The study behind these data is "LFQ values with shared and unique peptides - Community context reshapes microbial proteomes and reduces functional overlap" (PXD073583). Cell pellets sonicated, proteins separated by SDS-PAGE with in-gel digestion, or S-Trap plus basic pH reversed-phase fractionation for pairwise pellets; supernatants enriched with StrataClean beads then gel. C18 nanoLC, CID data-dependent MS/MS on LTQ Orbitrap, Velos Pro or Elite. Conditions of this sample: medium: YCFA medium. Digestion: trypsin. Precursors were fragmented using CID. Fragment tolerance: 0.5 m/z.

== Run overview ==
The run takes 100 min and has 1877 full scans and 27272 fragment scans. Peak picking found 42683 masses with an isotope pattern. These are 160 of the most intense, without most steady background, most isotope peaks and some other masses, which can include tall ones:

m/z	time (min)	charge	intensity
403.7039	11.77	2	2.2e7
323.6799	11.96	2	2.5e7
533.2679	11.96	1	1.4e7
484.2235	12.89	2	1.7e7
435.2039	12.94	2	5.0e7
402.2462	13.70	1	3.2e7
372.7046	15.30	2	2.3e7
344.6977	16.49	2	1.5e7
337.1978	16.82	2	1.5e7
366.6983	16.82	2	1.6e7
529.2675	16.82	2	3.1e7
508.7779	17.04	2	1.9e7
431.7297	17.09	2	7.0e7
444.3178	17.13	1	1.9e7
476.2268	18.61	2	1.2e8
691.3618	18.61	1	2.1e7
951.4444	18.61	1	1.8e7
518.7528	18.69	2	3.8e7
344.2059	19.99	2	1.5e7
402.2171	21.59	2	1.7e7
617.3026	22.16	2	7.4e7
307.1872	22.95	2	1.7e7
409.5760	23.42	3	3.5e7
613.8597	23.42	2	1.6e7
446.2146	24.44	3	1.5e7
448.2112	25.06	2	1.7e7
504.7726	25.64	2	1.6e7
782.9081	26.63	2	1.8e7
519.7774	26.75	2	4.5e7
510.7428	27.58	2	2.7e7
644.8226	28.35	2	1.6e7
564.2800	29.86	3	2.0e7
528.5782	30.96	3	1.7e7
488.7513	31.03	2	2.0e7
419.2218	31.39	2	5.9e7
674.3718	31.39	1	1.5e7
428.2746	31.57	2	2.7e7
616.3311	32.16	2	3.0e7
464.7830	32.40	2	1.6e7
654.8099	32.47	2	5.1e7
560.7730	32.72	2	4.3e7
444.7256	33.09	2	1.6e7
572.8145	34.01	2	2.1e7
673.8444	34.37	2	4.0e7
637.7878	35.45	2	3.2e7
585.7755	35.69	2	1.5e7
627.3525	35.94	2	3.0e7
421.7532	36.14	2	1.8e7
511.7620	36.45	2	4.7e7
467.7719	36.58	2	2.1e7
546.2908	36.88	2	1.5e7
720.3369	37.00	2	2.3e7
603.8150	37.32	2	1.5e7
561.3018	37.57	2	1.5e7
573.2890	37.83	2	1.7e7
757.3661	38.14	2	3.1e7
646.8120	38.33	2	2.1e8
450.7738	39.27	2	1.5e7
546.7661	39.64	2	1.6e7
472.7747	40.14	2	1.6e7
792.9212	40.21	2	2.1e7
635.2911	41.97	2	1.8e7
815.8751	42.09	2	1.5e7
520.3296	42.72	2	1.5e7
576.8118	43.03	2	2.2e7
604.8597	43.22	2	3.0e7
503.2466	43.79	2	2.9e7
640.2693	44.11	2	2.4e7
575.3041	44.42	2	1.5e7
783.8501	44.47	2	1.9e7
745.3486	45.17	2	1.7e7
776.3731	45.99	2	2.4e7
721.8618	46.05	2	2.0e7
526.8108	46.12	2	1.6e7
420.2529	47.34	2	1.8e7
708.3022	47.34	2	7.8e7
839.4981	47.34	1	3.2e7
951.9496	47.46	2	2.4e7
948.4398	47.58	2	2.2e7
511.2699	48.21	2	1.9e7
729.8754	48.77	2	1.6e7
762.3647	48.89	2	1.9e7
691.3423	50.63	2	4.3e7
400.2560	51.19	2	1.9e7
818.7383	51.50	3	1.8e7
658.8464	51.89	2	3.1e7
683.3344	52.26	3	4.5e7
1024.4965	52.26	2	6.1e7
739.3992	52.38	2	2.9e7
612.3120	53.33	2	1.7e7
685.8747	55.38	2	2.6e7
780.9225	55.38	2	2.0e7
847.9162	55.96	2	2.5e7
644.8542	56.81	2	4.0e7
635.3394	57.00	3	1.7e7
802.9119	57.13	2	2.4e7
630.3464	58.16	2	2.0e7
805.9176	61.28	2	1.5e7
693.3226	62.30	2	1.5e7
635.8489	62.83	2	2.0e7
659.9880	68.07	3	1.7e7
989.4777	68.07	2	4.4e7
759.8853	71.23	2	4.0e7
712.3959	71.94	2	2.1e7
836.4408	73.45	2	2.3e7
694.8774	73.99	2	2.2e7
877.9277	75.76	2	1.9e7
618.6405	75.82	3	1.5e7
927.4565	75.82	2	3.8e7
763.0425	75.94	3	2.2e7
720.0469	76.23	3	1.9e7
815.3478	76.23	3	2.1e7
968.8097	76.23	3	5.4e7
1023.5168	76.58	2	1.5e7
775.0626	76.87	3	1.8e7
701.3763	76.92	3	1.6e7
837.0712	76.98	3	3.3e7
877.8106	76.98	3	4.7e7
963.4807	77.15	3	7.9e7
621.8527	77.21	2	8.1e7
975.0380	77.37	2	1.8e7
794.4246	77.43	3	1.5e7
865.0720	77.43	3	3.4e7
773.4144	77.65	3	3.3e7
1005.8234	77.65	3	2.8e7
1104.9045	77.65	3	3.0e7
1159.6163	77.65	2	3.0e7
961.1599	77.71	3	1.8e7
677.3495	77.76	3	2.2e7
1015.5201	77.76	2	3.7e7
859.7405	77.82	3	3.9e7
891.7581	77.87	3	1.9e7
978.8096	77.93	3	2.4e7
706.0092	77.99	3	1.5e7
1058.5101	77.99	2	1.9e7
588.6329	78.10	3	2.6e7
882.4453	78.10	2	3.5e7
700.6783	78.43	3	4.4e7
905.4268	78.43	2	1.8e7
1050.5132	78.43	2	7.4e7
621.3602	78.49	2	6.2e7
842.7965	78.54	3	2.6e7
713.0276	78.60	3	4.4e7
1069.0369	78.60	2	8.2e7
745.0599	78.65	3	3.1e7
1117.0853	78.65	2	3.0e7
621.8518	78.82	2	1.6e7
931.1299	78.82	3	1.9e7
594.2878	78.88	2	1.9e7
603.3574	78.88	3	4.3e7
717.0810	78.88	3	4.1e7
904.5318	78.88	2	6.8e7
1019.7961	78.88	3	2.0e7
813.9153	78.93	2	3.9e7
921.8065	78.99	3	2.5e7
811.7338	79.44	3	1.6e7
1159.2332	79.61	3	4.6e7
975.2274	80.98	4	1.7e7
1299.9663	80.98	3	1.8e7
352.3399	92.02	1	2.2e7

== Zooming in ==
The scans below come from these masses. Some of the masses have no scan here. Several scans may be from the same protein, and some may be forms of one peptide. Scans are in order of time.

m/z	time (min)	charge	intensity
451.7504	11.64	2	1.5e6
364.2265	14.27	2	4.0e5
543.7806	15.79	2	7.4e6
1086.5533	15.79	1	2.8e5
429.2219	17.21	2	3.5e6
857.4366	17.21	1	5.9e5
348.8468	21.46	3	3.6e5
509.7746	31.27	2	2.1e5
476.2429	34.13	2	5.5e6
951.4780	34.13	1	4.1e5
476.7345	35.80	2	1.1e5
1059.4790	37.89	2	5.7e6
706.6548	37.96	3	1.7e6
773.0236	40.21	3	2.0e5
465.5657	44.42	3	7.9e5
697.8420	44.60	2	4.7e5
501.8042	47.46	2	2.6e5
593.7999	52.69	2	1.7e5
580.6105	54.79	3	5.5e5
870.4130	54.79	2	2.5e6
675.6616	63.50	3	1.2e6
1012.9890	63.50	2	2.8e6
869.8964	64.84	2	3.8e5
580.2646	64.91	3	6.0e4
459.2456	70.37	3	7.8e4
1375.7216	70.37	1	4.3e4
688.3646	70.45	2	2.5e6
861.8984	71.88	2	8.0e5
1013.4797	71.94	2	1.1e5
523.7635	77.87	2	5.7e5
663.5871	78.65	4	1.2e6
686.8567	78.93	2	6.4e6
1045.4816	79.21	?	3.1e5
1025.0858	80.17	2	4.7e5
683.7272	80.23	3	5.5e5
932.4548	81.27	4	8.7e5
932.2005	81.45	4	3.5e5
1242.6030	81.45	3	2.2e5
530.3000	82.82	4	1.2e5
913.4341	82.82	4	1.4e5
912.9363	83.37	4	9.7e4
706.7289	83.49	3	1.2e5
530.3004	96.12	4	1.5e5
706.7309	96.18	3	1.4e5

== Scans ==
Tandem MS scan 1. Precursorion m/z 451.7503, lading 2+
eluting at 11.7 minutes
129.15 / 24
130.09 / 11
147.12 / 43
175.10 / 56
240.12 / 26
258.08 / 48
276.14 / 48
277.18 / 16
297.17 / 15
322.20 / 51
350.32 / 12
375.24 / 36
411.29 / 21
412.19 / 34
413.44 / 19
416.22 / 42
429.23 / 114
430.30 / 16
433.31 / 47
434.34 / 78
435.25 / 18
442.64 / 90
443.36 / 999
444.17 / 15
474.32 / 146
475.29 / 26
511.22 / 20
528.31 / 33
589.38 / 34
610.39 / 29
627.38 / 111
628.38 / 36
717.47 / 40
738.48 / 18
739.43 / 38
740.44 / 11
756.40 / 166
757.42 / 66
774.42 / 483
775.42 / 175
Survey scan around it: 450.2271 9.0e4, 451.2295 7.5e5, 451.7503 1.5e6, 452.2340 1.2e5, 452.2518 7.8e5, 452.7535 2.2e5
Putative IDs:
#1 KGQDVVEK	very high
What each peak is:
m/z 774.42: y7
m/z 775.42: y7 isotope
m/z 756.40: b7
m/z 474.32: y4
m/z 429.23: b4
m/z 627.38: b6
m/z 442.64: precursor-H2O++
m/z 276.14: y2
m/z 258.08: y2-H2O
m/z 147.12: y1
m/z 717.47: y6
m/z 739.43: b7-NH3
m/z 375.24: y3
m/z 628.38: b6 isotope
m/z 412.19: b4-NH3
m/z 589.38: y5
m/z 528.31: b5
m/z 610.39: b6-NH3
m/z 475.29: y4 isotope
m/z 129.15: y1-H2O
m/z 411.29: b4-H2O
m/z 511.22: b5-NH3
m/z 430.30: b4 isotope
m/z 297.17: b3-NH3
m/z 740.44: b7-NH3 isotope

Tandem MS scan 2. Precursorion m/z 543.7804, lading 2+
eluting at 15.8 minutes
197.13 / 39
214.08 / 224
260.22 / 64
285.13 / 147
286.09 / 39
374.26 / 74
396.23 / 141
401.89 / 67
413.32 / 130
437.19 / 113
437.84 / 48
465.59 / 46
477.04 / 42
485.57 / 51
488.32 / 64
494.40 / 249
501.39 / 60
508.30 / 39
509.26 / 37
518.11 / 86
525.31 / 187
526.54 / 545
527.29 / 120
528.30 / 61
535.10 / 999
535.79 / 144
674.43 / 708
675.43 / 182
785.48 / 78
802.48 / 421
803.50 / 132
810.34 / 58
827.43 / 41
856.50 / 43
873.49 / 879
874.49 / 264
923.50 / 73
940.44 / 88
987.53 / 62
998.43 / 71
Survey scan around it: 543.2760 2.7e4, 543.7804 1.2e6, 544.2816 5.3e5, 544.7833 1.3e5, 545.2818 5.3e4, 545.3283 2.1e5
Putative IDs:
#1 VNAQEGNNLK	very high
What each peak is:
m/z 535.10: precursor-H2O++
m/z 873.49: y8
m/z 674.43: y6
m/z 802.48: y7
m/z 874.49: y8 isotope
m/z 494.40: y9++
m/z 214.08: b2
m/z 525.31: b5-NH3
m/z 675.43: y6 isotope
m/z 285.13: b3
m/z 396.23: b4-NH3
m/z 803.50: y7 isotope
m/z 413.32: b4
m/z 437.19: y8++
m/z 940.44: b9
m/z 785.48: y7-NH3
m/z 374.26: y3
m/z 923.50: b9-NH3
m/z 401.89: y7++
m/z 260.22: y2
m/z 488.32: y4
m/z 987.53: y9
m/z 810.34: b8-NH3
m/z 856.50: y8-NH3
m/z 827.43: b8
m/z 197.13: b2-NH3

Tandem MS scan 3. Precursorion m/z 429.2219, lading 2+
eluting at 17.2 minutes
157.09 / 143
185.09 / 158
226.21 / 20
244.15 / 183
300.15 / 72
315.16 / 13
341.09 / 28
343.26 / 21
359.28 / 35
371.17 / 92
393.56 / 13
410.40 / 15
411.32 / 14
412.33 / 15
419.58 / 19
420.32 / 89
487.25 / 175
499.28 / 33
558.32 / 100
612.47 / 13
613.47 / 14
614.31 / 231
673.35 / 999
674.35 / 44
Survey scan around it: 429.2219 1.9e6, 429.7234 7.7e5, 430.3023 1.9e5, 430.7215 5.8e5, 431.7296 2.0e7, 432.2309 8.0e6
Putative IDs:
#1 AIDAGADPK	very high
What each peak is:
m/z 673.35: y7
m/z 614.31: b7
m/z 244.15: y2
m/z 487.25: y5
m/z 185.09: b2
m/z 157.09: a2
m/z 558.32: y6
m/z 371.17: b4
m/z 420.32: precursor-H2O++
m/z 300.15: b3
m/z 674.35: y7 isotope
m/z 359.28: y3
m/z 499.28: b6
m/z 341.09: y3-H2O
m/z 343.26: a4
m/z 226.21: y2-H2O

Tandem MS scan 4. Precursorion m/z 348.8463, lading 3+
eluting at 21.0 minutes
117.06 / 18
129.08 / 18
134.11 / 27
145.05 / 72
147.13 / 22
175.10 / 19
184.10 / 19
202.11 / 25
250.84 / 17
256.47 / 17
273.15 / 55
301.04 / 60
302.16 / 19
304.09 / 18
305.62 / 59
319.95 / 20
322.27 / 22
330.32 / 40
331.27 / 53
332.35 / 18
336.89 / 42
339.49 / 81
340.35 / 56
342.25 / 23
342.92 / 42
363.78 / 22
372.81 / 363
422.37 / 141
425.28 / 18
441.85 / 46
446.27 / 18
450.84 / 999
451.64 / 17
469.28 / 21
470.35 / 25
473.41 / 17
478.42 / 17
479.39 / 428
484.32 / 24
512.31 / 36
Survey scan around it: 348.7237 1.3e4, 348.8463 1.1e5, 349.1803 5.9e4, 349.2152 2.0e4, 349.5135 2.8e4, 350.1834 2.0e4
Putative IDs:
#1 SGGVTMSHLR	very high
What each peak is:
m/z 450.84: y8++
m/z 479.39: y9++
m/z 372.81: y6++
m/z 422.37: y7++
m/z 145.05: b2
m/z 512.31: y4
m/z 202.11: b3
m/z 322.27: y5++

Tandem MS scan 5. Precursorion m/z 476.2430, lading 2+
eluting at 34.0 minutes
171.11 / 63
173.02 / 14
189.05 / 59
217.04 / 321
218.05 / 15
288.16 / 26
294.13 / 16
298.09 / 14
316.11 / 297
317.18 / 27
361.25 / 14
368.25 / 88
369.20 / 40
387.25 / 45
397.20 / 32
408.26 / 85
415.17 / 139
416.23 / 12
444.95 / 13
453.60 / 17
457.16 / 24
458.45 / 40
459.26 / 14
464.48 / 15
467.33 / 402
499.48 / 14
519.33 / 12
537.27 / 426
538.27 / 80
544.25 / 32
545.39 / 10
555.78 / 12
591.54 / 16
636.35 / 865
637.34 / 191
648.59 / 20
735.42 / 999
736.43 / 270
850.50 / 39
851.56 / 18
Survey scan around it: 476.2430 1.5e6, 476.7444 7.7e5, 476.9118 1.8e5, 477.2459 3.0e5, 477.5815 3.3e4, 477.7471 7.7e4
Putative IDs:
#1 TDVVENFK	very high
What each peak is:
m/z 735.42: y6
m/z 636.35: y5
m/z 537.27: y4
m/z 467.33: precursor-H2O++
m/z 217.04: b2
m/z 316.11: b3
m/z 736.43: y6 isotope
m/z 637.34: y5 isotope
m/z 415.17: b4
m/z 368.25: y6++
m/z 408.26: y3
m/z 538.27: y4 isotope
m/z 189.05: a2
m/z 387.25: a4
m/z 850.50: y7
m/z 397.20: b4-H2O
m/z 544.25: b5
m/z 288.16: a3
m/z 851.56: y7 isotope
m/z 416.23: b4 isotope
m/z 545.39: b5 isotope

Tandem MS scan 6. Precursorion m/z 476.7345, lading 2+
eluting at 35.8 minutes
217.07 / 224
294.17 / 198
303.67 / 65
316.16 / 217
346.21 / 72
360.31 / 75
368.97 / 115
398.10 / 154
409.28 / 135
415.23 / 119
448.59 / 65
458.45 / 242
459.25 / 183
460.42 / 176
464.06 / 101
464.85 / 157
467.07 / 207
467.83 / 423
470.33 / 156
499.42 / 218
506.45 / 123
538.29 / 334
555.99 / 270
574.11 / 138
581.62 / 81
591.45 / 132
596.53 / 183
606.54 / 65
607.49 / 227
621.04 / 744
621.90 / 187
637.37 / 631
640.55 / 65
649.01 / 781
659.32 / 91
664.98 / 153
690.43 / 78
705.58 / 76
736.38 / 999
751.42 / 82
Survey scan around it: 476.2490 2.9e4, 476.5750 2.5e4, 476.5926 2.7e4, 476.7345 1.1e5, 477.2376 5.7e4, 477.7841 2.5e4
Relative to scan 5, this peptide measures about 0.98 Da heavier. Shared peaks include that scan's b2, b3 and b4.
Putative IDs:
#1 TDVVEN(deam)FK	very high
What each peak is:
m/z 736.38: y6
m/z 637.37: y5
m/z 467.83: precursor-H2O++
m/z 538.29: y4
m/z 217.07: b2
m/z 316.16: b3
m/z 294.17: y2
m/z 409.28: y3
m/z 415.23: b4
m/z 368.97: y6++
m/z 659.32: b6

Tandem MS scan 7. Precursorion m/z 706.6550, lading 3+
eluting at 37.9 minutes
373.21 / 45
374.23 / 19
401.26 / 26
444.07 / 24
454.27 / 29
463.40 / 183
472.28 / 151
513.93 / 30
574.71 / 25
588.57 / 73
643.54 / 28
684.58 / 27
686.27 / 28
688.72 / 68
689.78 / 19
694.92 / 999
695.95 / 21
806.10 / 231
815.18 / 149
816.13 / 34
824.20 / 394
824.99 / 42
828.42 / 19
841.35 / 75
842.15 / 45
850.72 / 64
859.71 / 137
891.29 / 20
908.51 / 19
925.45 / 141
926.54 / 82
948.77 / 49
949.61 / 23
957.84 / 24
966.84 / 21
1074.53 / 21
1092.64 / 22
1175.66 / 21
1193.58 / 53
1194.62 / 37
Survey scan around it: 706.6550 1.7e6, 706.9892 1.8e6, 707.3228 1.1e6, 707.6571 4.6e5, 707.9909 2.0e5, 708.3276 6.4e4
Putative IDs:
#1 VSDVAPYTDGSTPSGSSAYEK	very high
What each peak is:
m/z 824.20: y16++
m/z 463.40: y9++
m/z 472.28: b5
m/z 815.18: y16-H2O++
m/z 925.45: y9
m/z 859.71: y17++
m/z 926.54: y9 isotope
m/z 1193.58: b12
m/z 373.21: a4
m/z 1194.62: b12 isotope
m/z 513.93: y10++
m/z 454.27: b5-H2O
m/z 643.54: y13++
m/z 401.26: b4
m/z 1092.64: b11
m/z 1074.53: b11-H2O
m/z 828.42: y8

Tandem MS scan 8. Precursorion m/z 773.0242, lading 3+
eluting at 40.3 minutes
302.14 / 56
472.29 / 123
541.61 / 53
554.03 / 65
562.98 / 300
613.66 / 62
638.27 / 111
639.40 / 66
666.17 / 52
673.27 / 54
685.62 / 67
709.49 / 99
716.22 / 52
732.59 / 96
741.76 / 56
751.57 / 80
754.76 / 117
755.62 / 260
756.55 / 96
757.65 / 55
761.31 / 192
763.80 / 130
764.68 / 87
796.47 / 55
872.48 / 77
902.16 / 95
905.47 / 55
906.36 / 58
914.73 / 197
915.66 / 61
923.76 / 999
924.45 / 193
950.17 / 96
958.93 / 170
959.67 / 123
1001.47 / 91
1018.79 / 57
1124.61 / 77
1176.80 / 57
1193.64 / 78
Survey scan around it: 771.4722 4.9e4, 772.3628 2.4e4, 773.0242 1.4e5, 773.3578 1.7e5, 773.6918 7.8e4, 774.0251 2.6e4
Putative IDs:
#1 VSDVAPYTDGSTPSGSSAYEK(carb)R	low
What each peak is:
m/z 923.76: y17++
m/z 562.98: y10++
m/z 914.73: y17-H2O++
m/z 761.31: b16++
m/z 958.93: y18++
m/z 472.29: b5
m/z 638.27: y4
m/z 709.49: y5
m/z 950.17: y18-H2O++
m/z 1193.64: b12
m/z 1124.61: y10
m/z 685.62: y13++
m/z 613.66: y11++
m/z 302.14: b3
m/z 796.47: y6

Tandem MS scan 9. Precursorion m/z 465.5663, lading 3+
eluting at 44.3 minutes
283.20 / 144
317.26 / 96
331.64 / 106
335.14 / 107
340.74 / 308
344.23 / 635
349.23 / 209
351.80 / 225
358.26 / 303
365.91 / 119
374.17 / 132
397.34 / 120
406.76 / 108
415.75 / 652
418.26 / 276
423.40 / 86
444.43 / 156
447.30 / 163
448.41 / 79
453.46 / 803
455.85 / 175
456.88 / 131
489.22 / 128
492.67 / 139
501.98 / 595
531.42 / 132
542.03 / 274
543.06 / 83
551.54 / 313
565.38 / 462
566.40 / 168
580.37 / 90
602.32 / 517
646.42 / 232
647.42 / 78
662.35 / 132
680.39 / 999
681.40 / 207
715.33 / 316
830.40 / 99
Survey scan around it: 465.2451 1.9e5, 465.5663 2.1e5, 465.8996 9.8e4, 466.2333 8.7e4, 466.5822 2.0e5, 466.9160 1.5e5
Putative IDs:
#1 DGKDEGLDFTVAK	very high
What each peak is:
m/z 680.39: y6
m/z 415.75: b8++
m/z 602.32: b6
m/z 565.38: y5
m/z 715.33: b7
m/z 340.74: y6++
m/z 358.26: b7++
m/z 418.26: y4
m/z 349.23: b7-H2O++
m/z 681.40: y6 isotope
m/z 566.40: y5 isotope
m/z 283.20: b3-H2O or y5++
m/z 662.35: y6-H2O
m/z 489.22: b9++
m/z 397.34: y7++
m/z 406.76: b8-H2O++
m/z 830.40: b8
m/z 317.26: y3
m/z 580.37: b11-H2O++

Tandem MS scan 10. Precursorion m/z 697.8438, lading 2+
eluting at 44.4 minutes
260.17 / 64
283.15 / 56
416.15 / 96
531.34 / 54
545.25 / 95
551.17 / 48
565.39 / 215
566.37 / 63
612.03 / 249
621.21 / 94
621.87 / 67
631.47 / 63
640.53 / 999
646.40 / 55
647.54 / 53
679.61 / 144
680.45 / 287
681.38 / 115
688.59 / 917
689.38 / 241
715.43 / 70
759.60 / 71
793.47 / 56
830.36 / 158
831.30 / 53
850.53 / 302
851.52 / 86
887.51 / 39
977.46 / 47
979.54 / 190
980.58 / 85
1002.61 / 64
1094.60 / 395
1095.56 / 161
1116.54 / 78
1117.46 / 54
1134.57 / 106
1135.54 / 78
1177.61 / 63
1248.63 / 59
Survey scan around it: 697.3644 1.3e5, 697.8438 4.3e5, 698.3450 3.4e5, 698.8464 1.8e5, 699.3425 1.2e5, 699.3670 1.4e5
Same neutral mass as scan 9, at another charge and at about the same time. Shared peaks include that scan's b7, b8, y5 and y6.
Putative IDs:
#1 DGKDEGLDFTVAK	very high
What each peak is:
m/z 640.53: y12++
m/z 688.59: precursor-H2O++
m/z 1094.60: y10
m/z 850.53: y8
m/z 680.45: y6
m/z 612.03: y11++
m/z 565.39: y5
m/z 979.54: y9
m/z 1095.56: y10 isotope
m/z 830.36: b8
m/z 681.38: y6 isotope
m/z 416.15: b4
m/z 545.25: b5
m/z 851.52: y8 isotope
m/z 980.58: y9 isotope
m/z 715.43: b7
m/z 566.37: y5 isotope
m/z 631.47: y12-H2O++
m/z 1177.61: b11
m/z 1248.63: b12
m/z 283.15: b3-H2O
m/z 793.47: y7
m/z 831.30: b8 isotope
m/z 977.46: b9

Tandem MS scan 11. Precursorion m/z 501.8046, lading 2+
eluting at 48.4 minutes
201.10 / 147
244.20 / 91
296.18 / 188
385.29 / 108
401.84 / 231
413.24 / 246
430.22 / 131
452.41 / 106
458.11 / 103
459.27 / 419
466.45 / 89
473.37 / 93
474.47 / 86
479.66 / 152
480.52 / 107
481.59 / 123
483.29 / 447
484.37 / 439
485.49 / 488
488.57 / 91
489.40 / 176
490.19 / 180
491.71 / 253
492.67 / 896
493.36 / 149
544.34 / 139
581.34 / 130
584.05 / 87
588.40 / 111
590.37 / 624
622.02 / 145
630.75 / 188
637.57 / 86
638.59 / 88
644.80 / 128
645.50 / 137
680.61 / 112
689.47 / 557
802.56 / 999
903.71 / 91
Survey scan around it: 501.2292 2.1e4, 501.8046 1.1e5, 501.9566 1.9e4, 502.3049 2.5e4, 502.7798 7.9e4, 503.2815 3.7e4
Putative IDs:
#1 VTLVMGALAK	very high
What each peak is:
m/z 802.56: y8
m/z 492.67: precursor-H2O++
m/z 590.37: y6
m/z 689.47: y7
m/z 459.27: y5
m/z 413.24: b4
m/z 401.84: y8++
m/z 296.18: b3-H2O
m/z 201.10: b2
m/z 544.34: b5
m/z 385.29: a4 or y4-NH3
m/z 452.41: y9++

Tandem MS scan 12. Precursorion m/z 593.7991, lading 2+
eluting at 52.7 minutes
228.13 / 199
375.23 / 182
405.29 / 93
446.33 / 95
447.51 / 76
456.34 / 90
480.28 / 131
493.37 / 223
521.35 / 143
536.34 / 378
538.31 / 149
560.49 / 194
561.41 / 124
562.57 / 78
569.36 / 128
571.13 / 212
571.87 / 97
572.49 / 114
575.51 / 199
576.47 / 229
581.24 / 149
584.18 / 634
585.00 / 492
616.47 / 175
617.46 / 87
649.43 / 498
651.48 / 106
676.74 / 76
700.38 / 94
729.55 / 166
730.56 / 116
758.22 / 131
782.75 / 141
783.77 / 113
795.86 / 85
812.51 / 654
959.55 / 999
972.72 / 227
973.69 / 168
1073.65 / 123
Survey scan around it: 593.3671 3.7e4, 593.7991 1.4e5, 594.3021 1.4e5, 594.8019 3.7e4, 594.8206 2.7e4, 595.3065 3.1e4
Putative IDs:
#1 INFYIMNGSK	very high
What each peak is:
m/z 959.55: y8
m/z 812.51: y7
m/z 649.43: y6
m/z 536.34: y5
m/z 228.13: b2
m/z 375.23: b3
m/z 538.31: b4
m/z 521.35: b4-NH3
m/z 480.28: y8++
m/z 1073.65: y9
m/z 651.48: b5
m/z 405.29: y4

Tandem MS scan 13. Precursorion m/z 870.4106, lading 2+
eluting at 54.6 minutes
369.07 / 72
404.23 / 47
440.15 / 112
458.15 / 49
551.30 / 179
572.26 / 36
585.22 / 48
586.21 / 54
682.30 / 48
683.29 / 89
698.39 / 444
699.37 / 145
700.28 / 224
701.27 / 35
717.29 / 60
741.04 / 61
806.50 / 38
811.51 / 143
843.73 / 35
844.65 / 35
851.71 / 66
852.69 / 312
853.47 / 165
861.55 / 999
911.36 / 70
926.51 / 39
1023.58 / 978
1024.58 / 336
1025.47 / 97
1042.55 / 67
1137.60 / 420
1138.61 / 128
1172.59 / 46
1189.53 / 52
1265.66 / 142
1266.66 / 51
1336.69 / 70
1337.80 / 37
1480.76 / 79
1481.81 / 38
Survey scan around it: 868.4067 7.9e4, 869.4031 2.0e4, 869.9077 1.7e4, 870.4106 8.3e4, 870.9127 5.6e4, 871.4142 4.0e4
Putative IDs:
#1 QMGSAQNPDIFFQTR	very high
What each peak is:
m/z 861.55: precursor-H2O++
m/z 1023.58: y8
m/z 698.39: y5
m/z 1137.60: y9
m/z 1024.58: y8 isotope
m/z 700.28: b7-NH3
m/z 551.30: y4
m/z 811.51: y6
m/z 1265.66: y10
m/z 1138.61: y9 isotope
m/z 1480.76: y13
m/z 911.36: b9-H2O
m/z 1042.55: b10
m/z 741.04: y13++
m/z 717.29: b7
m/z 586.21: b6-NH3
m/z 1189.53: b11
m/z 1266.66: y10 isotope
m/z 458.15: b5-NH3
m/z 585.22: b6-H2O
m/z 1172.59: b11-NH3
m/z 926.51: y7
m/z 1481.81: y13 isotope
m/z 806.50: y14++
m/z 701.27: b7-NH3 isotope

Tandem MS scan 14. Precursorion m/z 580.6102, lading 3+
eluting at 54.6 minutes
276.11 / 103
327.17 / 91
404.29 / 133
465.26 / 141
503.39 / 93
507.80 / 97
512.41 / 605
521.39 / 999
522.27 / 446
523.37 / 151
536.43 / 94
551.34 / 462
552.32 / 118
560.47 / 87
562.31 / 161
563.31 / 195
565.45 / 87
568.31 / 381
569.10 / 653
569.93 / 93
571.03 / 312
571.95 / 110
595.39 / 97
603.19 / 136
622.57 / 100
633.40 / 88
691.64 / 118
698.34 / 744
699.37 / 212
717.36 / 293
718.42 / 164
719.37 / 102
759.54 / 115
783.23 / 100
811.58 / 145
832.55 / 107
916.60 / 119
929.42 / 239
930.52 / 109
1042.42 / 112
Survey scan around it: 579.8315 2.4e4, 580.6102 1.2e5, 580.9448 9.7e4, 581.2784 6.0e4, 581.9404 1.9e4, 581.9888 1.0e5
Same neutral mass as scan 13, at another charge and at about the same time. Recurring here: that scan's b7, b10, y4, y5 and y6.
Putative IDs:
#1 QMGSAQNPDIFFQTR	very high
What each peak is:
m/z 698.34: y5
m/z 569.10: y9++
m/z 512.41: y8++
m/z 551.34: y4
m/z 717.36: b7
m/z 929.42: b9
m/z 699.37: y5 isotope
m/z 718.42: b7 isotope
m/z 811.58: y6
m/z 465.26: b9++
m/z 603.19: b6
m/z 404.29: y3 or b4
m/z 552.32: y4 isotope
m/z 1042.42: b10
m/z 930.52: b9 isotope
m/z 276.11: y2
m/z 595.39: b11++
m/z 633.40: y10++
m/z 560.47: y9-H2O++

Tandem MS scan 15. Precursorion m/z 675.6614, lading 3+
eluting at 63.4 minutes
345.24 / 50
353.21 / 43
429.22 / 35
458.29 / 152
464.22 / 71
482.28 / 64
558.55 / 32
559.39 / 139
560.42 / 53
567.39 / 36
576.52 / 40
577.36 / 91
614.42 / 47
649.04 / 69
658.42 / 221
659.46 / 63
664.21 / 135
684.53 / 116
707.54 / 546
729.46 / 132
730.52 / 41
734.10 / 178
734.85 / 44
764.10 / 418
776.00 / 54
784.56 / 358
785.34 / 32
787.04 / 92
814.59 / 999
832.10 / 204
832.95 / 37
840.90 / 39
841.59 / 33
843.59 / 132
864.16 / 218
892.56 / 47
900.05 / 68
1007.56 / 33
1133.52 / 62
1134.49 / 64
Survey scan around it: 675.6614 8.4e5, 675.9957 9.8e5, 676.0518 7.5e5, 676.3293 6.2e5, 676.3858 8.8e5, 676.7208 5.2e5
Putative IDs:
#1 NQWQQEGFDYAVTLPTK	very high
What each peak is:
m/z 784.56: b13++
m/z 658.42: y6
m/z 832.10: b14-H2O++
m/z 734.10: b12++
m/z 458.29: y4
m/z 559.39: y5
m/z 729.46: y7
m/z 684.53: b11++
m/z 649.04: b10++
m/z 659.46: y6 isotope
m/z 1133.52: b9
m/z 560.42: y5 isotope
m/z 345.24: y3
m/z 892.56: y8
m/z 734.85: y13++
m/z 730.52: y7 isotope
m/z 840.90: b14++
m/z 567.39: b9++
m/z 429.22: b3
m/z 1007.56: y9

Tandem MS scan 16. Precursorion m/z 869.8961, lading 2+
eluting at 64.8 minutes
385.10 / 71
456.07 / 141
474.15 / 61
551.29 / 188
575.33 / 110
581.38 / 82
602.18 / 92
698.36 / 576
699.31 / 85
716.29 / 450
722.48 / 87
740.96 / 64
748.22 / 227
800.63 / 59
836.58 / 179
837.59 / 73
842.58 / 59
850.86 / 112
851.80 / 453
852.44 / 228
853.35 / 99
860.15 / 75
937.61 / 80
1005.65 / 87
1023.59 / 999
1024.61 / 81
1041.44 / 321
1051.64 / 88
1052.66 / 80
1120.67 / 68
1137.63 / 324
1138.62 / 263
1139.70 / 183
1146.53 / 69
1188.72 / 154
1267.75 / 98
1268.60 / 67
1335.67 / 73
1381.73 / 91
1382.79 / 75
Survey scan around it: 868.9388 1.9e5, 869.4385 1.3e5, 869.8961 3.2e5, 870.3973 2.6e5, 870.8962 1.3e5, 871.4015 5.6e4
Against scan 13, the neutral mass is about 1.03 Da lighter. The peaks in common include scan 13's y4, y5, y8, y9 and y13++.
Putative IDs:
#1 (pyro)-QM(ox)GSAQNPDIFFQTR	very high
What each peak is:
m/z 1023.59: y8
m/z 698.36: y5
m/z 716.29: b7
m/z 1137.63: y9
m/z 1041.44: b10
m/z 1138.62: y9 isotope
m/z 551.29: y4
m/z 456.07: b5-H2O
m/z 602.18: b6
m/z 699.31: y5 isotope
m/z 1024.61: y8 isotope
m/z 1335.67: b12
m/z 385.10: b4-H2O
m/z 1120.67: y9-NH3
m/z 740.96: y13++
m/z 474.15: b5

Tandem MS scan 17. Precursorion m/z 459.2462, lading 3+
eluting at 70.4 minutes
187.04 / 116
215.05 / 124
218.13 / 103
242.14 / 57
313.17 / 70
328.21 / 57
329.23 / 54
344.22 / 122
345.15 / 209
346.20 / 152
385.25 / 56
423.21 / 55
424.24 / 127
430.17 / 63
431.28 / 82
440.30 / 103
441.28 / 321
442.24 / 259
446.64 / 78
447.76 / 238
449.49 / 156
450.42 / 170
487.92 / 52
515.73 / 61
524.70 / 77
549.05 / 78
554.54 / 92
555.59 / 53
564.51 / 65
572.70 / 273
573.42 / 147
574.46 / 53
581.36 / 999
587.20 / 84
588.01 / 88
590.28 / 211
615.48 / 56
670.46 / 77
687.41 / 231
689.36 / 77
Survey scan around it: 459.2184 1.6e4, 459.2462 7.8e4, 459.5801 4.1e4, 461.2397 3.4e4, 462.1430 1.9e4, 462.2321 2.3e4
Putative IDs:
#1 DVIDFVNNIQAK	very high
What each peak is:
m/z 581.36: y10++
m/z 441.28: y4-H2O
m/z 687.41: y6
m/z 590.28: b5
m/z 345.15: b6++
m/z 450.42: b8-H2O++
m/z 346.20: y3
m/z 573.42: y5
m/z 215.05: b2
m/z 344.22: y6++
m/z 187.04: a2
m/z 218.13: y2
m/z 524.70: y9++
m/z 689.36: b6
m/z 615.48: b11++
m/z 574.46: y5 isotope

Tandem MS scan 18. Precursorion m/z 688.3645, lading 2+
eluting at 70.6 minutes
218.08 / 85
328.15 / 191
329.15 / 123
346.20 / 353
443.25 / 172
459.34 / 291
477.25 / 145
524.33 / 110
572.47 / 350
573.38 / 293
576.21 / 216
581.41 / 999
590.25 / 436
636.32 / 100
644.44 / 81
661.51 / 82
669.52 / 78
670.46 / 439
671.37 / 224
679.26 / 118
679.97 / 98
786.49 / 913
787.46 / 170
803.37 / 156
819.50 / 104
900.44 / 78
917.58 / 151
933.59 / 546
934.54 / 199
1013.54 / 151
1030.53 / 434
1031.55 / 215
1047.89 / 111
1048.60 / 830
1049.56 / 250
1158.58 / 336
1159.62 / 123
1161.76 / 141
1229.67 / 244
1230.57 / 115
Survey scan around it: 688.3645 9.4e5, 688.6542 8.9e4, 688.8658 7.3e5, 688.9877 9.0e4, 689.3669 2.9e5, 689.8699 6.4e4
Same neutral mass as scan 17, at another charge and at about the same time. The peaks in common include scan 17's b5, y2, y3, y5 and y10++.
Putative IDs:
#1 DVIDFVNNIQAK	very high
What each peak is:
m/z 581.41: y10++
m/z 786.49: y7
m/z 1048.60: y9
m/z 933.59: y8
m/z 590.25: b5
m/z 1030.53: b9
m/z 346.20: y3
m/z 572.47: y10-H2O++ or b5-H2O
m/z 1158.58: b10
m/z 573.38: y5
m/z 459.34: y4
m/z 1049.56: y9 isotope
m/z 1229.67: b11
m/z 934.54: y8 isotope
m/z 328.15: b3
m/z 443.25: b4
m/z 787.46: y7 isotope
m/z 803.37: b7
m/z 917.58: b8
m/z 1013.54: b9-NH3
m/z 1161.76: y10
m/z 1159.62: b10 isotope
m/z 679.26: precursor-H2O++
m/z 1230.57: b11 isotope
m/z 218.08: y2
m/z 900.44: b8-NH3
m/z 669.52: y6-H2O

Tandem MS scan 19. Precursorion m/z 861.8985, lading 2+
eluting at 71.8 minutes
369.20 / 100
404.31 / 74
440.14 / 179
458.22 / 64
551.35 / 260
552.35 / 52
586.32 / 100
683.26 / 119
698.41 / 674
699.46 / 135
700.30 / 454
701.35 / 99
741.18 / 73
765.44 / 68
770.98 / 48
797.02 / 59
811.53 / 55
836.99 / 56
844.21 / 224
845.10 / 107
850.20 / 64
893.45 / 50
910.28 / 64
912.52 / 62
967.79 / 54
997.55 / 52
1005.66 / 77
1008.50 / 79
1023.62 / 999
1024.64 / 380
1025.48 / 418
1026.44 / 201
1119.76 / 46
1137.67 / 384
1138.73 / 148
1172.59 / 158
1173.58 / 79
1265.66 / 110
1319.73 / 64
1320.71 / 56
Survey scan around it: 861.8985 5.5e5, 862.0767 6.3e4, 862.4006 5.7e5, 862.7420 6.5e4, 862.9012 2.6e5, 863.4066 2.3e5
Relative to scan 16, this peptide measures about 16.00 Da lighter. The peaks in common include that scan's y4, y5, y8, y9 and y13++. Moved by the same mass: that scan's b5 to 458.22, b6 to 586.32, b7 to 700.30, b10 to 1025.48.
Putative IDs:
#1 (pyro)-QMGSAQNPDIFFQTR	very high
What each peak is:
m/z 1023.62: y8
m/z 698.41: y5
m/z 700.30: b7
m/z 1025.48: b10
m/z 1137.67: y9
m/z 1024.64: y8 isotope
m/z 551.35: y4
m/z 1026.44: b10 isotope
m/z 440.14: b5-H2O
m/z 1172.59: b11
m/z 1138.73: y9 isotope
m/z 699.46: y5 isotope
m/z 683.26: b7-NH3
m/z 1265.66: y10
m/z 586.32: b6
m/z 369.20: b4-H2O
m/z 701.35: b7 isotope
m/z 1173.58: b11 isotope
m/z 1008.50: b10-NH3
m/z 1005.66: y8-H2O
m/z 404.31: y3
m/z 741.18: y13++
m/z 458.22: b5
m/z 912.52: b9
m/z 811.53: y6
m/z 552.35: y4 isotope
m/z 997.55: a10
m/z 1119.76: y9-H2O

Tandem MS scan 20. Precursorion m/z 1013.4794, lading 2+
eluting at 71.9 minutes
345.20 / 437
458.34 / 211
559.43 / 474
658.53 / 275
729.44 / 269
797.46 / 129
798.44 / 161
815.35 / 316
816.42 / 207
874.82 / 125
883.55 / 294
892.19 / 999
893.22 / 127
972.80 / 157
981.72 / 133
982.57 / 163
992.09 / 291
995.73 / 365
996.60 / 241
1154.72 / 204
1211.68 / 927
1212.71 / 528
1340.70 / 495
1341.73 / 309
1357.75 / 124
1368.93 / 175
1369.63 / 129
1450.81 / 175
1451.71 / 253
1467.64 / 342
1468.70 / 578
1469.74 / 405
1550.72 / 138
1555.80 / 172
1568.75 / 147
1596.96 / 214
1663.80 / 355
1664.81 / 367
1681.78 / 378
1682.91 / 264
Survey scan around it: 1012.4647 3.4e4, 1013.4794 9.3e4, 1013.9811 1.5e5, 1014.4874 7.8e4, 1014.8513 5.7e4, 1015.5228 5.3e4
Compared with scan 15, the neutral mass is about 0.98 Da heavier. Recurring here: that scan's y3, y4, y5, y6 and y7.
Putative IDs:
#1 N(deam)QWQQEGFDYAVTLPTK	moderate
#2 NQ(deam)WQQEGFDYAVTLPTK	very low
#3 NQWQ(deam)QEGFDYAVTLPTK	very low
#4 NQWQQ(deam)EGFDYAVTLPTK	very low
What each peak is, assuming the first:
m/z 892.19: y15++
m/z 1211.68: y11
m/z 1468.70: y13
m/z 1212.71: y11 isotope
m/z 1340.70: y12
m/z 559.43: y5
m/z 345.20: y3
m/z 1469.74: y13 isotope
m/z 1681.78: b14
m/z 1664.81: b14-H2O isotope
m/z 1663.80: b14-H2O
m/z 1467.64: b12
m/z 815.35: b6
m/z 1341.73: y12 isotope
m/z 658.53: y6
m/z 729.44: y7
m/z 1682.91: b14 isotope
m/z 1451.71: y13-NH3
m/z 1596.96: y14
m/z 458.34: y4
m/z 816.42: b6 isotope
m/z 1154.72: y10
m/z 798.44: b6-NH3
m/z 1568.75: b13
m/z 1550.72: b13-H2O
m/z 797.46: b6-H2O

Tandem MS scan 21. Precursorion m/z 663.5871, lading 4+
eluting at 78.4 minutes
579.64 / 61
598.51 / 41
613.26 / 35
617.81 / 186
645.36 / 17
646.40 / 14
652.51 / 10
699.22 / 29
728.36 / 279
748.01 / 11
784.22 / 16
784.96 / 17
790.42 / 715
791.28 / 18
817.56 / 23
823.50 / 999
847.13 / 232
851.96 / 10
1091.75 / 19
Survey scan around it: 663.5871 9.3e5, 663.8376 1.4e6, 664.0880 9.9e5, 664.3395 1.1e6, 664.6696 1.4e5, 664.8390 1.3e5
Putative IDs:
#1 IAVWSDEDLKDLAPFDAIDDFKK	high
What each peak is:
m/z 823.50: y21+++
m/z 790.42: y20+++
m/z 728.36: y19+++
m/z 847.13: y22+++
m/z 617.81: y16+++
m/z 598.51: y10++
m/z 699.22: y18+++

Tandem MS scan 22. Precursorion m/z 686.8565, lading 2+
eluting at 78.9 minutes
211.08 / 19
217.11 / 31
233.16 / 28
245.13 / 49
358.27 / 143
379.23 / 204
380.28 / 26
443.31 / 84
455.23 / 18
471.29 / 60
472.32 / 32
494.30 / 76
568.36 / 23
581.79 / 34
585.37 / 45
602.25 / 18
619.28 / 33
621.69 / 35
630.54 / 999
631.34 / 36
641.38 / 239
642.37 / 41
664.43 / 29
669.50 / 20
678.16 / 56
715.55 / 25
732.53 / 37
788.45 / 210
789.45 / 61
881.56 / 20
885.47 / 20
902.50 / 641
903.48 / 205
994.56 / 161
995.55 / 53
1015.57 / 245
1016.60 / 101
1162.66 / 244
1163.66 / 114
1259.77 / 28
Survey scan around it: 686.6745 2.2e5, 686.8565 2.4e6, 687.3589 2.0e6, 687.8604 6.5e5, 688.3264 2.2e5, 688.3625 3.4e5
Putative IDs:
#1 LPFINFFDGFR	moderate
#2 IPFINFFDGFR	very low
What each peak is, assuming the first:
m/z 630.54: y10++
m/z 902.50: y7
m/z 1015.57: y8
m/z 1162.66: y9
m/z 641.38: y5
m/z 788.45: y6
m/z 903.48: y7 isotope
m/z 379.23: y3
m/z 994.56: b8
m/z 358.27: b3
m/z 1163.66: y9 isotope
m/z 1016.60: y8 isotope
m/z 494.30: y4
m/z 789.45: y6 isotope
m/z 471.29: b4
m/z 678.16: precursor-H2O++
m/z 995.55: b8 isotope
m/z 585.37: b5
m/z 642.37: y5 isotope
m/z 732.53: b6
m/z 581.79: y9++
m/z 1259.77: y10
m/z 380.28: y3 isotope
m/z 715.55: b6-NH3
m/z 568.36: b5-NH3
m/z 885.47: y7-NH3

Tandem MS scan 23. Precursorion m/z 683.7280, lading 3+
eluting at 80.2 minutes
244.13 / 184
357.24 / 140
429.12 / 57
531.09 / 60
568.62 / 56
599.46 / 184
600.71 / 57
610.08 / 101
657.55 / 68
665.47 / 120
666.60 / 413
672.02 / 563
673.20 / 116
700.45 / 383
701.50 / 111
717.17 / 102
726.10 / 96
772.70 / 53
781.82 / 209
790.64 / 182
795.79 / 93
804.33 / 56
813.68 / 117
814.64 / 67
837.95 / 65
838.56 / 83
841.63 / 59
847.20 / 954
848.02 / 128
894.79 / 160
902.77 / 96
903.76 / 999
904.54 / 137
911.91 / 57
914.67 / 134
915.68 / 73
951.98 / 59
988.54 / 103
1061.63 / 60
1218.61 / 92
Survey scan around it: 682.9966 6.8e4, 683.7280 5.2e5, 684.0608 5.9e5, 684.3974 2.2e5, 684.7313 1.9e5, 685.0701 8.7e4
Putative IDs:
#1 INTILQSAFFTITEIIPK	very high
What each peak is:
m/z 903.76: b16++
m/z 847.20: b15++
m/z 666.60: b12-H2O++
m/z 700.45: y6
m/z 244.13: y2
m/z 599.46: y5
m/z 790.64: b14++
m/z 894.79: b16-H2O++
m/z 357.24: y3
m/z 914.67: y8
m/z 665.47: b6-H2O
m/z 813.68: y7
m/z 701.50: y6 isotope
m/z 988.54: b9
m/z 717.17: b13-H2O++
m/z 610.08: b11-H2O++
m/z 902.77: y16-H2O++
m/z 726.10: b13++
m/z 1218.61: b11-H2O
m/z 915.68: y8 isotope
m/z 814.64: y7 isotope
m/z 837.95: b15-H2O++
m/z 1061.63: y9
m/z 841.63: b8
m/z 951.98: b17++
m/z 911.91: y16++
m/z 804.33: y14++
m/z 568.62: b10++

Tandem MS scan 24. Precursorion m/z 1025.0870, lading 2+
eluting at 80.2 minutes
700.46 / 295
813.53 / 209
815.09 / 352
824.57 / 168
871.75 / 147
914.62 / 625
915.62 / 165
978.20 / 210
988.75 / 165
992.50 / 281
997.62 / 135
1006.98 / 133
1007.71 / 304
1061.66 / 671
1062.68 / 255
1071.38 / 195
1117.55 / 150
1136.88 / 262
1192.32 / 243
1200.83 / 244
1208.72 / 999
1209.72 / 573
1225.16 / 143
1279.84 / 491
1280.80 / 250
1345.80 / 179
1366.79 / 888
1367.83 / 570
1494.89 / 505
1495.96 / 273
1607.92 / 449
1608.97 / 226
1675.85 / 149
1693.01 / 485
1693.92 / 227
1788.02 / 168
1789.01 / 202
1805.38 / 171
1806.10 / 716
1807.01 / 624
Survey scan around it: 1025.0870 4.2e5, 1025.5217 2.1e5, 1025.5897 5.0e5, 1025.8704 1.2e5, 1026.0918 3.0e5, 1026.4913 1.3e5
The same neutral mass as scan 23, in a different charge state and at about the same time. The peaks in common include scan 23's y6, y7, y8 and y9.
Putative IDs:
#1 INTILQSAFFTITEIIPK	very high
What each peak is:
m/z 1208.72: y10
m/z 1366.79: y12
m/z 1806.10: b16
m/z 1061.66: y9
m/z 914.62: y8
m/z 1807.01: b16 isotope
m/z 1209.72: y10 isotope
m/z 1367.83: y12 isotope
m/z 1494.89: y13
m/z 1279.84: y11
m/z 1693.01: b15
m/z 1607.92: y14
m/z 700.46: y6
m/z 1495.96: y13 isotope
m/z 1062.68: y9 isotope
m/z 1280.80: y11 isotope
m/z 1693.92: b15 isotope
m/z 1608.97: y14 isotope
m/z 813.53: y7
m/z 1789.01: b16-NH3
m/z 1788.02: b16-H2O
m/z 824.57: b8-NH3
m/z 915.62: y8 isotope
m/z 1675.85: b15-NH3

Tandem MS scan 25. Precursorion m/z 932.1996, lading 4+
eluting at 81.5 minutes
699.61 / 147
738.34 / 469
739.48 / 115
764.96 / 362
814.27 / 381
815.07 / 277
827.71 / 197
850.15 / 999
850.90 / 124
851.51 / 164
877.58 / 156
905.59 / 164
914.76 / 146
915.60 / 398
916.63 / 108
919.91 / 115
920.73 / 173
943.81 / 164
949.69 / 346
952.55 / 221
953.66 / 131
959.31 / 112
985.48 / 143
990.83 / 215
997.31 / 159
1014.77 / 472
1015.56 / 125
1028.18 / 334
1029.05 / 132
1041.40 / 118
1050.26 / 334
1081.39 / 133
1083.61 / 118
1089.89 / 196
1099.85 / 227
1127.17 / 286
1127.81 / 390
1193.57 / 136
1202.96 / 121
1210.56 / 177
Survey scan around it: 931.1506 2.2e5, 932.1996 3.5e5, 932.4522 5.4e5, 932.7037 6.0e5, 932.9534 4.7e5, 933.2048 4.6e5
Putative IDs:
#1 LFNYYGAADAETVIVAMGSVNDTIEETIDYLEAK	high
What each peak is:
m/z 1014.77: y18++
m/z 738.34: y6
m/z 915.60: b17++
m/z 1028.18: b20-H2O++
m/z 1050.26: y19++
m/z 1099.85: y20++
m/z 952.55: y8
m/z 1210.56: y10
m/z 851.51: y7
m/z 1081.39: y9
m/z 953.66: y8 isotope
m/z 739.48: y6 isotope

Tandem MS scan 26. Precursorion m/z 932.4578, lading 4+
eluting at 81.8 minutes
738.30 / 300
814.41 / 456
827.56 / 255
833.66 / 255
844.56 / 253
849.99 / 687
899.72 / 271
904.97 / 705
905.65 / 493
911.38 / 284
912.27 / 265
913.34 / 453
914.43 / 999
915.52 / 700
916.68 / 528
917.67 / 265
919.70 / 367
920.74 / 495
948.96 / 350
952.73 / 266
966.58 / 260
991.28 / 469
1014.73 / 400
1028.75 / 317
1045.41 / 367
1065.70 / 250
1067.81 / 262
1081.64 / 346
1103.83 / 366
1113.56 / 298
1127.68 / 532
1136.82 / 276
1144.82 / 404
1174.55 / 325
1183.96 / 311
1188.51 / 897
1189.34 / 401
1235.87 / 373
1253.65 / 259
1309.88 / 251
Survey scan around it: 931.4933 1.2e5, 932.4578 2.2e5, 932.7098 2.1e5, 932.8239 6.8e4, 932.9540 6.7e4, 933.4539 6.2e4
Putative IDs:
#1 LFNYYGAADAETVIVAMGSVNDTIEETIDYLEAK selected as M+1	low
What each peak is:
m/z 1014.73: y18++
m/z 948.96: y17++
m/z 1081.64: y9
m/z 738.30: y6
m/z 952.73: y8
m/z 827.56: y14++

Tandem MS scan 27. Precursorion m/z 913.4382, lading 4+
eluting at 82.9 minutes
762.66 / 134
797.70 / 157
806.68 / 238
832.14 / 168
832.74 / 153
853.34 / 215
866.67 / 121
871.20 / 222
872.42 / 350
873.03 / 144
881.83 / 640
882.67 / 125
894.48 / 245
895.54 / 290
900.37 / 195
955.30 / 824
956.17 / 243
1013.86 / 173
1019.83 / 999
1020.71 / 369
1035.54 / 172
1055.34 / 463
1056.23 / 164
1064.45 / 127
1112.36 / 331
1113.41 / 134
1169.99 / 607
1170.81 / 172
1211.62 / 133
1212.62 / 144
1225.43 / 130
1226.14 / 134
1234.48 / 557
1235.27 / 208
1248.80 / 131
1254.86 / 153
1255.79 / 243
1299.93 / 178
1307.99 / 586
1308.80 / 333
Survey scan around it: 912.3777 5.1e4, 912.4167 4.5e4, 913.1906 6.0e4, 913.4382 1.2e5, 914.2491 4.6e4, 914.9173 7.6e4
Putative IDs:
#1 GHGPAWDNSLFEDNAEFGFGMLLAQN(deam)ALRDEVK selected as M+1	low
#2 GHGPAWDNSLFEDNAEFGFGMLLAQNALRDEVK selected as M+2	very low
#3 GHGPAWDNSLFEDNAEFGFGMLLAQ(deam)NALRDEVK selected as M+1	very low
#4 GHGPAWDNSLFEDN(deam)AEFGFGMLLAQNALRDEVK selected as M+1	very low
What each peak is, assuming the first:
m/z 1019.83: y18++
m/z 955.30: y17++
m/z 881.83: y16++
m/z 1169.99: y21++
m/z 1307.99: y23++
m/z 1234.48: y22++
m/z 1055.34: y19++
m/z 872.42: y23+++
m/z 1112.36: y20++
m/z 806.68: b15++
m/z 871.20: b16++
m/z 1035.54: b10

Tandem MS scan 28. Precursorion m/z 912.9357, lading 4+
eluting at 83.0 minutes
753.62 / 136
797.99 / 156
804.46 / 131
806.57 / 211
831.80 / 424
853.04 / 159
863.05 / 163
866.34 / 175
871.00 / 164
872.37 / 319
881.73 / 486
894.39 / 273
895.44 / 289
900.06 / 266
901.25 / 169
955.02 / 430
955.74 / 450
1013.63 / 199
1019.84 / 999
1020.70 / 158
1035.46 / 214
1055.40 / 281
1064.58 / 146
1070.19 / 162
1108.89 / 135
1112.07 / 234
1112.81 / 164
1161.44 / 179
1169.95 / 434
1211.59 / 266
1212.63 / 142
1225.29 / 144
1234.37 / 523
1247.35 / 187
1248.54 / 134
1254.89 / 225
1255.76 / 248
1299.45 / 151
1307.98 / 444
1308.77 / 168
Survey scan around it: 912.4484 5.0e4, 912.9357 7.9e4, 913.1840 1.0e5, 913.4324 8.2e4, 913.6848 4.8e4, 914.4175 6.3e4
Putative IDs:
#1 GHGPAWDNSLFEDNAEFGFGMLLAQNALRDEVK	high
What each peak is:
m/z 1019.84: y18++
m/z 1234.37: y22++
m/z 881.73: y16++
m/z 1307.98: y23++
m/z 1169.95: y21++
m/z 955.02: y17++
m/z 872.37: y23+++
m/z 1112.07: y20++
m/z 1035.46: b10
m/z 806.57: b15++
m/z 871.00: b16++
m/z 853.04: y15++

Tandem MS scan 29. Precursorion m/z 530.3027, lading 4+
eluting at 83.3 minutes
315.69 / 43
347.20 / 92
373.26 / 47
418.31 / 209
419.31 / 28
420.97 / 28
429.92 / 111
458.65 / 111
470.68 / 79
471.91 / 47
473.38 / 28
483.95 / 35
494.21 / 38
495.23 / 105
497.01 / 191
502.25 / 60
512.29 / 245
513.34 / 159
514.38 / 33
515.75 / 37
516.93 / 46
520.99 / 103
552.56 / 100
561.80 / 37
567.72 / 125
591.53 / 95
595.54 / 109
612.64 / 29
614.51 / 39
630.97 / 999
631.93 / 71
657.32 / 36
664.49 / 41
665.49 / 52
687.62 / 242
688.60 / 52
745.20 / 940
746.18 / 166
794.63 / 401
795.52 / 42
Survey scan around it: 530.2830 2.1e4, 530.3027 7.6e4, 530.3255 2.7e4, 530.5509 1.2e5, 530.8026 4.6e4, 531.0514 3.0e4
Putative IDs:
#1 TKEPGSLHEPLALDVIASLK	high
What each peak is:
m/z 630.97: b12++
m/z 745.20: b14++ or y7
m/z 794.63: b15++
m/z 687.62: b13++
m/z 418.31: y4
m/z 497.01: b14+++
m/z 567.72: b16+++
m/z 429.92: y8++
m/z 458.65: b13+++
m/z 595.54: b11++
m/z 495.23: b5-H2O
m/z 591.53: b17+++
m/z 347.20: y3
m/z 419.31: y4 isotope

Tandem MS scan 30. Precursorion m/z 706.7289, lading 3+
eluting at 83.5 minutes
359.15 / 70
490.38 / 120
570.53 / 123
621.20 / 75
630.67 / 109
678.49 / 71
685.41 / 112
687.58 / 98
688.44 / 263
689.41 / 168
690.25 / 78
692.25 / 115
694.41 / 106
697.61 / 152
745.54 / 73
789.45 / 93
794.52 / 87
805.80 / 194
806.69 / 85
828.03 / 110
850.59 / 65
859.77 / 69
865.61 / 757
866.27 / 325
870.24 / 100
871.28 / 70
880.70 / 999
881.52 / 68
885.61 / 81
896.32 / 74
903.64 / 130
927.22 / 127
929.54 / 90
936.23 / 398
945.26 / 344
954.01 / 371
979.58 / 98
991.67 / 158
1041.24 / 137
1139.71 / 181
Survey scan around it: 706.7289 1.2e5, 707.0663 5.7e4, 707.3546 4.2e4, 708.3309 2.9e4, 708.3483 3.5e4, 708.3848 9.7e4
Putative IDs:
#1 TKEPGSLHEPLALDVIASLK	high
What each peak is:
m/z 880.70: y17++
m/z 936.23: y18-H2O++
m/z 945.26: y18++
m/z 1139.71: y11
m/z 570.53: y11++
m/z 490.38: b9++
m/z 685.41: a7
m/z 979.58: b9
m/z 687.58: b13++
m/z 929.54: y9
m/z 794.52: b15++ or y15-H2O++
m/z 745.54: y7
m/z 678.49: b13-H2O++
m/z 359.15: b3
m/z 850.59: b8

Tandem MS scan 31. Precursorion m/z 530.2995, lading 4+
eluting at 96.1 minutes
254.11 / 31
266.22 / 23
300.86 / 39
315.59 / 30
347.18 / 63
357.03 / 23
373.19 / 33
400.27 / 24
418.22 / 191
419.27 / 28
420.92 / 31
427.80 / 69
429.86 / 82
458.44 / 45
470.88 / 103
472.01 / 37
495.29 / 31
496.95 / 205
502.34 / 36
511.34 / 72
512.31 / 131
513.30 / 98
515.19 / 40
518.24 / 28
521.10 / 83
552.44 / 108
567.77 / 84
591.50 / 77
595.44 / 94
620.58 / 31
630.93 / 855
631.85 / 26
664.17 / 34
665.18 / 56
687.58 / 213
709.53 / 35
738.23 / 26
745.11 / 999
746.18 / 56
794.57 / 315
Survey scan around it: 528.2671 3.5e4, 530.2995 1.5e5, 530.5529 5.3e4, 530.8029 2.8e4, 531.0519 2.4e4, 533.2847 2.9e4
The same precursor as scan 29, but 13 min later. Shared peaks include that scan's b12++, b13++, b14+++, b15++, b16+++, y3, y4 and y8++.
Putative IDs:
#1 TKEPGSLHEPLALDVIASLK	very high
What each peak is:
m/z 745.11: b14++
m/z 630.93: b12++
m/z 794.57: b15++
m/z 687.58: b13++
m/z 496.95: b14+++
m/z 418.22: y4
m/z 595.44: b11++
m/z 567.77: b16+++
m/z 429.86: y8++
m/z 347.18: y3
m/z 495.29: b5-H2O
m/z 419.27: y4 isotope
m/z 400.27: y4-H2O

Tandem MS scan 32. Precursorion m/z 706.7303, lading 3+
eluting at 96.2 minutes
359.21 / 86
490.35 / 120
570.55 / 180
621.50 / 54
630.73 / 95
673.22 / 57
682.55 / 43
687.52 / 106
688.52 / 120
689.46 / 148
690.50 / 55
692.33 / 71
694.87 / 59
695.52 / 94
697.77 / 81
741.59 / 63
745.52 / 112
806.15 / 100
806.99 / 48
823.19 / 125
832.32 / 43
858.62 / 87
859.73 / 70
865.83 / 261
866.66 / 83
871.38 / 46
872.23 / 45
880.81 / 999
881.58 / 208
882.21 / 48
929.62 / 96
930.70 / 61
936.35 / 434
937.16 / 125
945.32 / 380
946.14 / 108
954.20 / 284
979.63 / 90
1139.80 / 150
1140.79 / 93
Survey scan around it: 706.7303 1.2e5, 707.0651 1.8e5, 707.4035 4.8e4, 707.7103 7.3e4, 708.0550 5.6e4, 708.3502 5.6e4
The same precursor as scan 30, but 13 min later. Shared peaks include scan 30's b9++, b13++, y7, y9, y11, y11++, y17++ and y18++.
Putative IDs:
#1 TKEPGSLHEPLALDVIASLK	high
What each peak is:
m/z 880.81: y17++
m/z 936.35: y18-H2O++
m/z 945.32: y18++
m/z 570.55: y11++
m/z 1139.80: y11
m/z 823.19: y16-H2O++
m/z 490.35: b9++
m/z 745.52: y7
m/z 687.52: b13++
m/z 929.62: y9
m/z 630.73: y18+++ or b12++
m/z 1140.79: y11 isotope
m/z 979.63: b9
m/z 858.62: y8
m/z 359.21: b3
m/z 930.70: y9 isotope
m/z 673.22: y19+++
m/z 832.32: y16++

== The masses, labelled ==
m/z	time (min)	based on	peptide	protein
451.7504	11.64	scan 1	KGQDVVEK	Pyruvate:ferredoxin oxidoreductase (A0A1M5XY24)
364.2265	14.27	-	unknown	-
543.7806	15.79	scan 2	VNAQEGNNLK	Pyruvate:ferredoxin oxidoreductase (A0A1M5XY24)
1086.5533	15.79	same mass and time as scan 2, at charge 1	VNAQEGNNLK	Pyruvate:ferredoxin oxidoreductase (A0A1M5XY24)
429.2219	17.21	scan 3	AIDAGADPK	Pyruvate:ferredoxin oxidoreductase (A0A1M5XY24)
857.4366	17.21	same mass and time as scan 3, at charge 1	AIDAGADPK	Pyruvate:ferredoxin oxidoreductase (A0A1M5XY24)
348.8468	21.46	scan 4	SGGVTMSHLR	Pyruvate:ferredoxin oxidoreductase (A0A1M5XY24)
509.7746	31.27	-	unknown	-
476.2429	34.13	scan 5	TDVVENFK	Pyruvate:ferredoxin oxidoreductase (A0A1M5XY24)
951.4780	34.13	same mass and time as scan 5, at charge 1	TDVVENFK	Pyruvate:ferredoxin oxidoreductase (A0A1M5XY24)
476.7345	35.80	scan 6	TDVVEN(deam)FK	Pyruvate:ferredoxin oxidoreductase (A0A1M5XY24)
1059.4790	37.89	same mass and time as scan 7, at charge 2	VSDVAPYTDGSTPSGSSAYEK	Pyruvate:ferredoxin oxidoreductase (A0A1M5XY24)
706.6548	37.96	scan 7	VSDVAPYTDGSTPSGSSAYEK	Pyruvate:ferredoxin oxidoreductase (A0A1M5XY24)
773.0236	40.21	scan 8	VSDVAPYTDGSTPSGSSAYEK(carb)R (only a guess)	Pyruvate:ferredoxin oxidoreductase (A0A1M5XY24), if the peptide is right
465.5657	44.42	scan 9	DGKDEGLDFTVAK	Pyruvate:ferredoxin oxidoreductase (A0A1M5XY24)
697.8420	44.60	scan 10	DGKDEGLDFTVAK	Pyruvate:ferredoxin oxidoreductase (A0A1M5XY24)
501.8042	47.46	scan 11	VTLVMGALAK	Pyruvate:ferredoxin oxidoreductase (A0A1M5XY24)
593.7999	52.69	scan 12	INFYIMNGSK	Pyruvate:ferredoxin oxidoreductase (A0A1M5XY24)
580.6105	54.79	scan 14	QMGSAQNPDIFFQTR	Pyruvate:ferredoxin oxidoreductase (A0A1M5XY24)
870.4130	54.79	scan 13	QMGSAQNPDIFFQTR	Pyruvate:ferredoxin oxidoreductase (A0A1M5XY24)
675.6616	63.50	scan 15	NQWQQEGFDYAVTLPTK	Pyruvate:ferredoxin oxidoreductase (A0A1M5XY24)
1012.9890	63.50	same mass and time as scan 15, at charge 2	NQWQQEGFDYAVTLPTK	Pyruvate:ferredoxin oxidoreductase (A0A1M5XY24)
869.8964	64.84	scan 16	(pyro)-QM(ox)GSAQNPDIFFQTR	Pyruvate:ferredoxin oxidoreductase (A0A1M5XY24)
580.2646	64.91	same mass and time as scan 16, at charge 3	(pyro)-QM(ox)GSAQNPDIFFQTR	Pyruvate:ferredoxin oxidoreductase (A0A1M5XY24)
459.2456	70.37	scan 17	DVIDFVNNIQAK	Pyruvate:ferredoxin oxidoreductase (A0A1M5XY24)
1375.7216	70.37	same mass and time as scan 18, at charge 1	DVIDFVNNIQAK	Pyruvate:ferredoxin oxidoreductase (A0A1M5XY24)
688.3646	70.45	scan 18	DVIDFVNNIQAK	Pyruvate:ferredoxin oxidoreductase (A0A1M5XY24)
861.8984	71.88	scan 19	(pyro)-QMGSAQNPDIFFQTR	Pyruvate:ferredoxin oxidoreductase (A0A1M5XY24)
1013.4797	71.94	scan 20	N(deam)QWQQEGFDYAVTLPTK (site uncertain)	Pyruvate:ferredoxin oxidoreductase (A0A1M5XY24)
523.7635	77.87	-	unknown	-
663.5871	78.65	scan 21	IAVWSDEDLKDLAPFDAIDDFKK	Pyruvate:ferredoxin oxidoreductase (A0A1M5XY24)
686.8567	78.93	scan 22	LPFINFFDGFR (I or L uncertain)	Pyruvate:ferredoxin oxidoreductase (A0A1M5XY24)
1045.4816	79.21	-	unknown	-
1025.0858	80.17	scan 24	INTILQSAFFTITEIIPK	Pyruvate:ferredoxin oxidoreductase (A0A1M5XY24)
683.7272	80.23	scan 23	INTILQSAFFTITEIIPK	Pyruvate:ferredoxin oxidoreductase (A0A1M5XY24)
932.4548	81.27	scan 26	LFNYYGAADAETVIVAMGSVNDTIEETIDYLEAK selected as M+1 (uncertain)	Pyruvate:ferredoxin oxidoreductase (A0A1M5XY24), if the peptide is right
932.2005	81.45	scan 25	LFNYYGAADAETVIVAMGSVNDTIEETIDYLEAK	Pyruvate:ferredoxin oxidoreductase (A0A1M5XY24)
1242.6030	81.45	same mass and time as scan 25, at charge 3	LFNYYGAADAETVIVAMGSVNDTIEETIDYLEAK	Pyruvate:ferredoxin oxidoreductase (A0A1M5XY24)
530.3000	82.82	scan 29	TKEPGSLHEPLALDVIASLK	Pyruvate:ferredoxin oxidoreductase (A0A1M5XY24)
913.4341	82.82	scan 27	GHGPAWDNSLFEDNAEFGFGMLLAQN(deam)ALRDEVK selected as M+1 (uncertain)	Pyruvate:ferredoxin oxidoreductase (A0A1M5XY24)
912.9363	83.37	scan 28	GHGPAWDNSLFEDNAEFGFGMLLAQNALRDEVK	Pyruvate:ferredoxin oxidoreductase (A0A1M5XY24)
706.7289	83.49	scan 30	TKEPGSLHEPLALDVIASLK	Pyruvate:ferredoxin oxidoreductase (A0A1M5XY24)
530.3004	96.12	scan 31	TKEPGSLHEPLALDVIASLK	Pyruvate:ferredoxin oxidoreductase (A0A1M5XY24)
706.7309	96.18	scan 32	TKEPGSLHEPLALDVIASLK	Pyruvate:ferredoxin oxidoreductase (A0A1M5XY24)

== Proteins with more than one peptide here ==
- Scans 1, 2, 3, 4, 5, 6, 7, 9, 10, 11, 12, 13, 14, 15, 16, 17, 18, 19, 20, 21, 22, 23, 24, 25, 27, 28, 29, 30, 31 and 32: 18 peptides of Pyruvate:ferredoxin oxidoreductase (SAMN02745229_01393, A0A1M5XY24, Butyrivibrio fibrisolvens). These scans cover residues 165-175, 183-205, 215-229, 260-293, 330-349, 456-465, 534-543, 555-572, 590-597, 601-609, 622-634, 639-681, 768-802 and 869-901 of its 1177 residues. Scans 8 and 26 may belong here too.